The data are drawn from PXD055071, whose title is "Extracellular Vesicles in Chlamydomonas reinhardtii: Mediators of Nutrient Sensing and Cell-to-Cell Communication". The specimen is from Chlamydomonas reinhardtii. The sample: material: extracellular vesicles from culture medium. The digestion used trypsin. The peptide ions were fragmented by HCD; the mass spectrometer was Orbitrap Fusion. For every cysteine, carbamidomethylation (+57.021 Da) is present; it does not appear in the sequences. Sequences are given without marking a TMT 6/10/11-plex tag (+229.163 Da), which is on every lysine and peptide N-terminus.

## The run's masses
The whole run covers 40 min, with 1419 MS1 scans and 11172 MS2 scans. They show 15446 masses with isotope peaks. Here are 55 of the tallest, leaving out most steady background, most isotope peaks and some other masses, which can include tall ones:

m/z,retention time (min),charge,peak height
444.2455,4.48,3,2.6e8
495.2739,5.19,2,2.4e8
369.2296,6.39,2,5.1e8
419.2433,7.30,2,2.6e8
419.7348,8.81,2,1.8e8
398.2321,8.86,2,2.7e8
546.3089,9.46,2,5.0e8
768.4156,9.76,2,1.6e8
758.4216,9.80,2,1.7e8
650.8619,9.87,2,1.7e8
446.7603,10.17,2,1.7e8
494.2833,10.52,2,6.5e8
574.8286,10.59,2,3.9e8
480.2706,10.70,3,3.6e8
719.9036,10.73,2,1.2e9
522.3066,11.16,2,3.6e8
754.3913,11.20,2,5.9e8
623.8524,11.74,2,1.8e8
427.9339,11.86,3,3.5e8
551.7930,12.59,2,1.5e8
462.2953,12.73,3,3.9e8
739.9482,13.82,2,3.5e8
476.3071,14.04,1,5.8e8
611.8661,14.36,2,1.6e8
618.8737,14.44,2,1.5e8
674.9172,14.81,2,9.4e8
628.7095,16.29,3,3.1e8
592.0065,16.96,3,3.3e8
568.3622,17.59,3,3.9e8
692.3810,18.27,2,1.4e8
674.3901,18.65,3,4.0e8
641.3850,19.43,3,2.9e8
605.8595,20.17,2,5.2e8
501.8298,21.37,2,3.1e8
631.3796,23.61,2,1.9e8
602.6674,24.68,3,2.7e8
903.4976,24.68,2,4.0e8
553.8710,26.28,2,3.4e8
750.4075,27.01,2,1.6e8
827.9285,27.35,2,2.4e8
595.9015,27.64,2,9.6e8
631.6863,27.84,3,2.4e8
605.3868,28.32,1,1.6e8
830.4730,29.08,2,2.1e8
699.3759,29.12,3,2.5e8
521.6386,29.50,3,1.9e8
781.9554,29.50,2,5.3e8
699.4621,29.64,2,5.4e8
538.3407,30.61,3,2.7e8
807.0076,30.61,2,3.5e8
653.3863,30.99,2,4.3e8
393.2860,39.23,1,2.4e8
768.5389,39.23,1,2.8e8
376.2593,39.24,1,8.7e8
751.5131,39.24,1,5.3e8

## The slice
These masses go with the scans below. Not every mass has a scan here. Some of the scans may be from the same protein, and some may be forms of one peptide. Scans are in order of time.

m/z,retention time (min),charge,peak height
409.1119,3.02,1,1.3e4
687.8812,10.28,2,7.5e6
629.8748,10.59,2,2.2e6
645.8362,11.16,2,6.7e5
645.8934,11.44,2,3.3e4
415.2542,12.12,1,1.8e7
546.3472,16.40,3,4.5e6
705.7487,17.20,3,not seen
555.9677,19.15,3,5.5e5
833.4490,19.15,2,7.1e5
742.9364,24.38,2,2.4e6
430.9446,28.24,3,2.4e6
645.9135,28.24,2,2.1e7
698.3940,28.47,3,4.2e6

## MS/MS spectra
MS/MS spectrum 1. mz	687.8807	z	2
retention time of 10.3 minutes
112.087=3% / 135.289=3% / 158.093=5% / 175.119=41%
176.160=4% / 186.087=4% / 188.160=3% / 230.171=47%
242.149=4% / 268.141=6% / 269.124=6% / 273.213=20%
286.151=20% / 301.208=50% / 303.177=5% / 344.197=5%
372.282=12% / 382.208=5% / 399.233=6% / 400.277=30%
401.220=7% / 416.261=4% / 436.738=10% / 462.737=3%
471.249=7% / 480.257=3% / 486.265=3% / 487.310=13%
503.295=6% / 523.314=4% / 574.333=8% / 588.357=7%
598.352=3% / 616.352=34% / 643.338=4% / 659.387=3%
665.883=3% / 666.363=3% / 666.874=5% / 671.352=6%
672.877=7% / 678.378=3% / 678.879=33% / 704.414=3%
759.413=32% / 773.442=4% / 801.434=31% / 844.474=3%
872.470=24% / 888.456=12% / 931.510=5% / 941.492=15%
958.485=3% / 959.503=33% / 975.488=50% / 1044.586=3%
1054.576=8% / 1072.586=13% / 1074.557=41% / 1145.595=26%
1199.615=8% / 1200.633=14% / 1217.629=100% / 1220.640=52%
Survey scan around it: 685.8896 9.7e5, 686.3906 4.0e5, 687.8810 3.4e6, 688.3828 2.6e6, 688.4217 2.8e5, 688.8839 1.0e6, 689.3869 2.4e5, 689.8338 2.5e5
Proposed peptides:
1. AVSEANASLQR (very strong, 99%)
Ions assigned: 112.09 is R-17 immonium; 158.09 is y1-17; 175.12 is y1; 186.09 is AN internal; 230.17 is whole tag; 242.15 is LQ internal; 273.21 is a1; 286.15 is y2-17; 301.21 is b1; 303.18 is y2; 372.28 is a2; 399.23 is y3-17; 400.28 is b2; 416.26 is y3; 486.27 is y4-17; 487.31 is b3; 503.30 is y4; 574.33 is y5; 588.36 is a4; 616.35 is b4; 671.35 is y6-17; 678.88 is precursor-18^2+; 759.41 is y7; 773.44 is a6; 801.43 is b6; 844.47 is a7; 872.47 is b7; 888.46 is y8; 931.51 is a8; 941.49 is b8-18; 959.50 is b8; 975.49 is y9; 1044.59 is a9; 1054.58 is b9-18; 1072.59 is b9; 1074.56 is y10

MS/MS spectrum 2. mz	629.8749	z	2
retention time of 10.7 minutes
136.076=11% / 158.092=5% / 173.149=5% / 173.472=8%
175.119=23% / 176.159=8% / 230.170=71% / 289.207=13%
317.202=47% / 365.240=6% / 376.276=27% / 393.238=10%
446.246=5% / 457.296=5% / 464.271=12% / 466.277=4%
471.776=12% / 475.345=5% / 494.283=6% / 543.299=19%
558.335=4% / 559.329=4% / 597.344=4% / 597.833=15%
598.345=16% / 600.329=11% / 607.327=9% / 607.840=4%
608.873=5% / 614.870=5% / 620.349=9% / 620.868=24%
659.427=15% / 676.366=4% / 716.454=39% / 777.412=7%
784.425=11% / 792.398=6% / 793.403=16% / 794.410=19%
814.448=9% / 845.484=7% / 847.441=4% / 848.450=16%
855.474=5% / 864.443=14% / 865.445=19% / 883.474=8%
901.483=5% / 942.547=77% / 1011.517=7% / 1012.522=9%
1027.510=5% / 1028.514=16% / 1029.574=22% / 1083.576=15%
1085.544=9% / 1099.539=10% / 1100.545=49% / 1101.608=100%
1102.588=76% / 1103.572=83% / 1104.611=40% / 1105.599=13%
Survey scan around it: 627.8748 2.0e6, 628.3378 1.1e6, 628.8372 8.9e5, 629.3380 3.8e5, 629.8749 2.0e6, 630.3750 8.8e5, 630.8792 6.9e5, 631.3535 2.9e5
Proposed peptides:
1. SPEGPSVK (very strong, 99%)
Ions assigned: 230.17 is whole tag; 289.21 is a1; 317.20 is b1; 376.28 is y1; 471.78 is y7^2+; 475.35 is y2; 543.30 is b3; 620.87 is precursor-18^2+; 659.43 is y4; 716.45 is y5; 845.48 is y6; 855.47 is a7; 883.47 is b7; 942.55 is y7

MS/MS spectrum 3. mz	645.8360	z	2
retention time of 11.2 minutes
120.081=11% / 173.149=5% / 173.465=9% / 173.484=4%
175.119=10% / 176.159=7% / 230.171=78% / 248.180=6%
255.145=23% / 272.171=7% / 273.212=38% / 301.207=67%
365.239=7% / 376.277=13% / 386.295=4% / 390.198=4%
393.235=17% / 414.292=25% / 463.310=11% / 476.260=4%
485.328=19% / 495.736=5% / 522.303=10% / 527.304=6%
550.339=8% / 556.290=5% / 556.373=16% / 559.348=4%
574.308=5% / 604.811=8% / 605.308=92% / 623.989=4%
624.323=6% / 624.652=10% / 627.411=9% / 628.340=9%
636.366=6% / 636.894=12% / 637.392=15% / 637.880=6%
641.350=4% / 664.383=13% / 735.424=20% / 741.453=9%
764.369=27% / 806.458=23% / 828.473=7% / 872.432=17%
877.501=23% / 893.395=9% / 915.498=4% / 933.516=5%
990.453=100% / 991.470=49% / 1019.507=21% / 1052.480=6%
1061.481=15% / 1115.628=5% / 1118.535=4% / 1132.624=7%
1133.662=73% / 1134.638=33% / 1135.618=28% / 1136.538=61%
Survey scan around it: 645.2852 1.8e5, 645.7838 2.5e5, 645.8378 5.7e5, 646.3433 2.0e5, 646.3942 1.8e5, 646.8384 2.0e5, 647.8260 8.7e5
Proposed peptides:
1. APEGGSSGFPR (very strong, 99%)
Ions assigned: 120.08 is F immonium; 175.12 is y1; 230.17 is whole tag; 255.15 is y2-17; 272.17 is y2; 273.21 is a1; 301.21 is b1; 476.26 is y4; 495.74 is y10^2+; 527.30 is b3; 641.35 is b5; 764.37 is y8; 872.43 is b8; 990.45 is y10; 1019.51 is b9
Another precursor seems to contribute: ALAAANSSK (2+), giving 376.28 is y1; 414.29 is b2; 463.31 is y2; 485.33 is b3; 550.34 is y3; 664.38 is y4; 735.42 is y5; 806.46 is y6; 828.47 is b7

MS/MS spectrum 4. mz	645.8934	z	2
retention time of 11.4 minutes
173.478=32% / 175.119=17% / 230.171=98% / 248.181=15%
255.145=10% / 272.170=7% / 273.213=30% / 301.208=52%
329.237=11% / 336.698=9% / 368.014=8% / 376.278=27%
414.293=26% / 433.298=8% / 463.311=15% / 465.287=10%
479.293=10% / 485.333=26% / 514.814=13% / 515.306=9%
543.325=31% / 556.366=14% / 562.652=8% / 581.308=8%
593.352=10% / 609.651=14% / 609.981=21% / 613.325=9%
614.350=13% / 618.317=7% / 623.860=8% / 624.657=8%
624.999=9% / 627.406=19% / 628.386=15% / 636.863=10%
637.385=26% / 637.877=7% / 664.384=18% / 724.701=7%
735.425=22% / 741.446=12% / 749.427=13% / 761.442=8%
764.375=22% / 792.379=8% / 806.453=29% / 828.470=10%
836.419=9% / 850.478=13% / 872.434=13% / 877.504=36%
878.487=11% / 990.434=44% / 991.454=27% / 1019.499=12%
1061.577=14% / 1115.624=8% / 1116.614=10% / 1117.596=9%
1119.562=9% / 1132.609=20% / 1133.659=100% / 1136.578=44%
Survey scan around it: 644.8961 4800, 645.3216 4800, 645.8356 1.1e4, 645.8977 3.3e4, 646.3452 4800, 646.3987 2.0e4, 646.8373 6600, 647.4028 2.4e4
Proposed peptides:
1. ALAAANSSK (very strong, 99%)
Ions assigned: 230.17 is whole tag; 273.21 is a1; 301.21 is b1; 376.28 is y1; 414.29 is b2; 463.31 is y2; 485.33 is b3; 556.37 is b4; 627.41 is b5; 637.39 is precursor-17^2+; 664.38 is y4; 735.43 is y5; 741.45 is b6; 806.45 is y6; 828.47 is b7; 877.50 is y7

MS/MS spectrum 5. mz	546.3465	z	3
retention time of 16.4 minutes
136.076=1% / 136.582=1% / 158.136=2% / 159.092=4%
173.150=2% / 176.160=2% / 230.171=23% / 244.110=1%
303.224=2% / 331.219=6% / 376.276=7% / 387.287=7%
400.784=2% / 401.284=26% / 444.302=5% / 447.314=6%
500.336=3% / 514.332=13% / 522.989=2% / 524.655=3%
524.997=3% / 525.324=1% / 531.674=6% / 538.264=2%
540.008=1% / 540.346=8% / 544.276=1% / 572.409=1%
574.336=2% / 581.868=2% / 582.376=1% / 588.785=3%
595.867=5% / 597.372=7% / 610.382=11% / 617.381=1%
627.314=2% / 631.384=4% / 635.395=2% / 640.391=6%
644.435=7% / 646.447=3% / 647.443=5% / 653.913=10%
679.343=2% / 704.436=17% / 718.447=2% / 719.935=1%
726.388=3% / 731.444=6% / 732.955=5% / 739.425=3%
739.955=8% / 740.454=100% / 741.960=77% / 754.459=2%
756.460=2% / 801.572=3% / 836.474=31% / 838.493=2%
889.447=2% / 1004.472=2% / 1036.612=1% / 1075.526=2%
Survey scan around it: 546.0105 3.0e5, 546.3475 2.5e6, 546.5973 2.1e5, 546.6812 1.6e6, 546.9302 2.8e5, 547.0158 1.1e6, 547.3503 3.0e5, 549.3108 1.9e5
Proposed peptides:
1. TLKPEYAK (very strong, 99%)
Ions assigned: 136.08 is Y immonium; 230.17 is whole tag; 303.22 is a1; 331.22 is b1; 376.28 is y1; 401.28 is b3^2+; 444.30 is b2; 447.31 is y2; 514.33 is b5^2+; 540.35 is precursor-18^3+; 595.87 is b6^2+; 597.37 is y6^2+; 610.38 is y3; 631.38 is b7^2+; 653.91 is y7^2+; 739.43 is y4; 801.57 is b3; 836.47 is y5

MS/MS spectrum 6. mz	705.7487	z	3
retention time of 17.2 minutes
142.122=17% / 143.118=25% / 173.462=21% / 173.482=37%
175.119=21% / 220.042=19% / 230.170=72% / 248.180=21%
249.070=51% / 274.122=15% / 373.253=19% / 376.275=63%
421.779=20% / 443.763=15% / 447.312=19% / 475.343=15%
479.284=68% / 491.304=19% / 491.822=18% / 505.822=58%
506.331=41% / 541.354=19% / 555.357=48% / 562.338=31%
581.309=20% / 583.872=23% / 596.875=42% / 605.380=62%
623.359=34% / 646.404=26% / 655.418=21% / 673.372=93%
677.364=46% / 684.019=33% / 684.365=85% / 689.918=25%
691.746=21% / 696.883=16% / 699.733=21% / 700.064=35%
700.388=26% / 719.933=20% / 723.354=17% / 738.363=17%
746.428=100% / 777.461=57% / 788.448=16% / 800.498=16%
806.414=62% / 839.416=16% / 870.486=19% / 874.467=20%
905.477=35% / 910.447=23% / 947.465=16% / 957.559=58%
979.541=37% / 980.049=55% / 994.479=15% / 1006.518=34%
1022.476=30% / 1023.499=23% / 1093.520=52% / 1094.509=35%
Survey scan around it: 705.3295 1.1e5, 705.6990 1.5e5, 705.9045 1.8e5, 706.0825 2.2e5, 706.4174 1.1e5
Proposed peptides:
1. KTGPPAVTVEDADK (very strong, 99%)
Ions assigned: 230.17 is whole tag; 373.25 is b3^2+; 376.28 is y1; 421.78 is b4^2+; 491.30 is y2; 505.82 is b6^2+; 555.36 is b7^2+; 562.34 is y3; 596.88 is b8-18^2+; 646.40 is b9-18^2+; 655.42 is b9^2+; 677.36 is y4; 699.73 is precursor-18^3+; 700.06 is precursor-17^3+; 719.93 is b10^2+; 777.46 is b11^2+; 806.41 is y5; 870.49 is b13^2+; 905.48 is y6; 1006.52 is y7

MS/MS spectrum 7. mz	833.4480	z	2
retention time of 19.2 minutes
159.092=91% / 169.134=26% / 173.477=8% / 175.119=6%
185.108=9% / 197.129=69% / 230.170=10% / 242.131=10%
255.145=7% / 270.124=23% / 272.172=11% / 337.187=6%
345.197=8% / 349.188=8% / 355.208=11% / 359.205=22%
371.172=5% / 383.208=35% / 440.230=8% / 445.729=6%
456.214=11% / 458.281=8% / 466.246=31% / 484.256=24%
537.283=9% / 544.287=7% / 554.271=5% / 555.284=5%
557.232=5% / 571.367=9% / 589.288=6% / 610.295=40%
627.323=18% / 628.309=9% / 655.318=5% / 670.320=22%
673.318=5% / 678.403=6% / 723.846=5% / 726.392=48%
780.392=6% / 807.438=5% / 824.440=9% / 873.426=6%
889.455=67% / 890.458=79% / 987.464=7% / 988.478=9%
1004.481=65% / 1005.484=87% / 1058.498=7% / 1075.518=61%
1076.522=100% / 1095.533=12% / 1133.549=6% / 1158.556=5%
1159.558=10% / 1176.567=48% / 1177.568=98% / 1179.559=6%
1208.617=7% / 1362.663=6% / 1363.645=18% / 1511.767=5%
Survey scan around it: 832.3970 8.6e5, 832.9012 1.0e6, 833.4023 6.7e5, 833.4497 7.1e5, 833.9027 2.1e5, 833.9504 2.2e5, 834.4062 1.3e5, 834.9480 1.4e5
Proposed peptides:
1. DILGCAETGSGK (strong, 90%)
Ions assigned: 230.17 is whole tag; 345.20 is b1; 458.28 is b2; 571.37 is b3; 678.40 is y5; 807.44 is y6; 824.44 is precursor-18^2+; 1095.53 is y9; 1208.62 is y10

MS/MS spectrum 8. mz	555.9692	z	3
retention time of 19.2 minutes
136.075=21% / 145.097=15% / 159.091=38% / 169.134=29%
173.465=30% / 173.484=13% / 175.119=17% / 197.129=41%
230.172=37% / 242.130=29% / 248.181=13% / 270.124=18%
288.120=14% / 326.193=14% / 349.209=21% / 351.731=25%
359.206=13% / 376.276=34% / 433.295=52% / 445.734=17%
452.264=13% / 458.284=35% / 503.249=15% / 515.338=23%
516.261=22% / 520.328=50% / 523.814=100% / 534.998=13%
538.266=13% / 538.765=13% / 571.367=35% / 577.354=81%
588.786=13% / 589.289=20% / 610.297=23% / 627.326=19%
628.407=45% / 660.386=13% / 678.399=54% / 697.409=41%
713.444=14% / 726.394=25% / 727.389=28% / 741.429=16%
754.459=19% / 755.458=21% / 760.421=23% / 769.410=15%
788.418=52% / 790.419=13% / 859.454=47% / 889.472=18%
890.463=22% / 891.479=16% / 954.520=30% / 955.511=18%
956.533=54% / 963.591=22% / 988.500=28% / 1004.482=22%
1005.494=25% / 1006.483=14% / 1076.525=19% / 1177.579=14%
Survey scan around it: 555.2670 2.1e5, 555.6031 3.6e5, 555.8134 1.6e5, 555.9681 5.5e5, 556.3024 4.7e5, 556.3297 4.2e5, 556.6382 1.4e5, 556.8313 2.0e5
Same neutral mass as scan 7, in a different charge state and at about the same time. The peaks in common include scan 7's b2, b3 and y5.
Proposed peptides:
1. DILGCAETGSGK (very strong, 99%)
Ions assigned: 230.17 is whole tag; 288.12 is ETG internal; 376.28 is y1; 433.30 is y2; 458.28 is b2; 520.33 is y3; 571.37 is b3; 577.35 is y4; 660.39 is y5-18; 678.40 is y5; 760.42 is a5; 788.42 is b5; 790.42 is y6-17; 859.45 is b6; 988.50 is b7

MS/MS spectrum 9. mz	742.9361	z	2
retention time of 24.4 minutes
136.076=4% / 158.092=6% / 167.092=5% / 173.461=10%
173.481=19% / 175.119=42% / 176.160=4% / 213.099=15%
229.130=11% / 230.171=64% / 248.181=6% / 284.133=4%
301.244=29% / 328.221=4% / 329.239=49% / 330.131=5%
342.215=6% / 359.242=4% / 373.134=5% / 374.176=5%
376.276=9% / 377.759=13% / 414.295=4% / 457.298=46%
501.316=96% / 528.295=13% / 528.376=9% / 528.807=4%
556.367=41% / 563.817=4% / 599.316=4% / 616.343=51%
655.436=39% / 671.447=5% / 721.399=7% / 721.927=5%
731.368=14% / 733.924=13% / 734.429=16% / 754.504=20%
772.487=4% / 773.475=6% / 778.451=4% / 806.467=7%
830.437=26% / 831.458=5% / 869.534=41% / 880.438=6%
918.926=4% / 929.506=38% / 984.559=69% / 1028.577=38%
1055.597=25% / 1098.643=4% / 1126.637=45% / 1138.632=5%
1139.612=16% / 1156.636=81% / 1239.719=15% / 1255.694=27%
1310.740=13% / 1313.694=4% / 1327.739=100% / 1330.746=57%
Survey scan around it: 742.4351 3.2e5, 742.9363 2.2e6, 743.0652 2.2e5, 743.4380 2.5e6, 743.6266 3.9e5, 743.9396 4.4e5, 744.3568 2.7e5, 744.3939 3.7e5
Proposed peptides:
1. VQVVVDDAALAR (very strong, 99%)
Ions assigned: 158.09 is y1-17; 175.12 is y1; 229.13 is y2-17; 230.17 is whole tag; 301.24 is a1; 329.24 is b1; 330.13 is VDD internal; 342.22 is y3-17; 359.24 is y3; 373.13 is DDAA internal; 457.30 is b2; 501.32 is y5; 528.38 is a3; 556.37 is b3; 599.32 is y6-17; 616.34 is y6; 655.44 is b4; 731.37 is y7; 734.43 is precursor-17^2+; 754.50 is b5; 830.44 is y8; 869.53 is b6; 929.51 is y9; 984.56 is b7; 1028.58 is y10; 1055.60 is b8; 1098.64 is a9; 1126.64 is b9; 1138.63 is y11-18; 1139.61 is y11-17; 1156.64 is y11; 1239.72 is b10

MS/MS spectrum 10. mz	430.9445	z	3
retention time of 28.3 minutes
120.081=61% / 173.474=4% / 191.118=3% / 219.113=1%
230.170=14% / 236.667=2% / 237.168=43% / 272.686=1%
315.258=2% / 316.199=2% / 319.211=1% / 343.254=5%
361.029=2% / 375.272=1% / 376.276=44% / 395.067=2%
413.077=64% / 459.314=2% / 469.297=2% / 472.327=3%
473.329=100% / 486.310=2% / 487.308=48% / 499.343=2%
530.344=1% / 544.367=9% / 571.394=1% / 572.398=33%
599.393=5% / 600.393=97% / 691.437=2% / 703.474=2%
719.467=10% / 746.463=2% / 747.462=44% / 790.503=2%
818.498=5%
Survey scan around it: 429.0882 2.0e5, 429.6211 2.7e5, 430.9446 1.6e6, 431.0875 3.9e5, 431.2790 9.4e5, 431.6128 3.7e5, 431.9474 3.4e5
Proposed peptides:
1. LSGIFAPK (strong, 85%)
Ions assigned: 120.08 is F immonium; 191.12 is FA-28 internal; 219.11 is FA internal; 230.17 is whole tag; 237.17 is y2^2+; 272.69 is y3^2+; 315.26 is a1; 343.25 is b1; 376.28 is y1; 459.31 is a3; 469.30 is b3-18; 473.33 is y2; 487.31 is b3; 544.37 is y3; 572.40 is a4; 600.39 is b4; 691.44 is y4; 719.47 is a5; 747.46 is b5; 790.50 is a6; 818.50 is b6

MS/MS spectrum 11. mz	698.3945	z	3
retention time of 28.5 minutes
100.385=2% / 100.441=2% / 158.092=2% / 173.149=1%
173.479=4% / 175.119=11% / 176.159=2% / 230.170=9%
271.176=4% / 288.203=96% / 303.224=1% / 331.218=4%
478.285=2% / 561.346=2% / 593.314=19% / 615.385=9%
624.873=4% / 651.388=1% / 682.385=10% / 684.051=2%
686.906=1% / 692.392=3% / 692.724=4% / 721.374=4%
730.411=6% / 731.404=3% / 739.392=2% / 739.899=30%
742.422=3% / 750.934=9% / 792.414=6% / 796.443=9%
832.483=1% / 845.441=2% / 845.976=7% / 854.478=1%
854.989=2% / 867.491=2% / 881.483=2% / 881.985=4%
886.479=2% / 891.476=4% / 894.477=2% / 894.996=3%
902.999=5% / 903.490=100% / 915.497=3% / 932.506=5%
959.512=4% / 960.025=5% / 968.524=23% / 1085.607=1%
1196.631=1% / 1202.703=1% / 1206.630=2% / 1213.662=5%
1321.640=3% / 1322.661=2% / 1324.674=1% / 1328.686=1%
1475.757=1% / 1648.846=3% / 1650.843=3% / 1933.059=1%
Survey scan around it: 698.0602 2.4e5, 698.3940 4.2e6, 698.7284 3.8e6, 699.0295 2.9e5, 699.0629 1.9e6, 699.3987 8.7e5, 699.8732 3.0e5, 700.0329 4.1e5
Proposed peptides:
1. TFDQAVKDDIVDLR (very strong, 99%)
Ions assigned: 158.09 is y1-17; 175.12 is y1; 230.17 is whole tag; 271.18 is y2-17; 288.20 is y2; 303.22 is a1; 331.22 is b1; 478.29 is b2; 593.31 is b3; 615.39 is y5; 624.87 is b7^2+; 651.39 is y9^2+; 682.39 is b8^2+; 686.91 is y10^2+; 692.39 is precursor-18^3+; 692.72 is precursor-17^3+; 721.37 is b4; 730.41 is y6; 739.90 is b9^2+; 742.42 is y11-17^2+; 750.93 is y11^2+; 792.41 is b5; 796.44 is b10^2+; 845.44 is y7; 845.98 is b11^2+; 881.99 is y13^2+; 891.48 is b6; 894.48 is b12-18^2+; 903.49 is b12^2+; 960.03 is b13^2+; 1202.70 is y8

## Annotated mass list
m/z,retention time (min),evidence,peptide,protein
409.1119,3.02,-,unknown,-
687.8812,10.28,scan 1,AVSEANASLQR,"ABC transporter, multidrug resistance associated protein (A0A2K3E226)"
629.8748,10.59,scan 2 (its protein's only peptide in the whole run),SPEGPSVK,Brix domain-containing protein (A0A2K3E1Y3) (rests on one peptide)
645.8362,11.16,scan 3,APEGGSSGFPR,RNA helicase (A0A2K3DW82)
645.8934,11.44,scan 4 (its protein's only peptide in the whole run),ALAAANSSK,40S ribosomal protein S25 (A8IZ36) (rests on one peptide)
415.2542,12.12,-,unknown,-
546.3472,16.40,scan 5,TLKPEYAK,PDI
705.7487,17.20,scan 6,KTGPPAVTVEDADK,PDI
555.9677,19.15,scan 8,DILGCAETGSGK,RNA helicase (A0A2K3DW82)
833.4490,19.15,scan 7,DILGCAETGSGK,RNA helicase (A0A2K3DW82)
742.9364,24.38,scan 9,VQVVVDDAALAR,"ABC transporter, multidrug resistance associated protein (A0A2K3E226)"
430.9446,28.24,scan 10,LSGIFAPK,-
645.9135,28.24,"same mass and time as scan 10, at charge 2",LSGIFAPK,-
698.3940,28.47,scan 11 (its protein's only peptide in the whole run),TFDQAVKDDIVDLR,S1 motif domain-containing protein (A0A2K3DL30) (rests on one peptide)

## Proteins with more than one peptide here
- Scans 1 and 9: 2 peptides of ABC transporter, multidrug resistance associated protein (CHLRE_02g097800v5, A0A2K3E226). These scans cover residues 381-391 and 1044-1055 of its 1325 residues.
- Scans 3, 7 and 8: 2 peptides of RNA helicase (CHLRE_03g158750v5, A0A2K3DW82). These scans cover residues 26-36 and 160-171 of its 570 residues.
- Scans 5 and 6: 2 peptides of Protein disulfide-isomerase (PDI, O48949). These scans cover residues 83-90 and 155-168 of its 532 residues.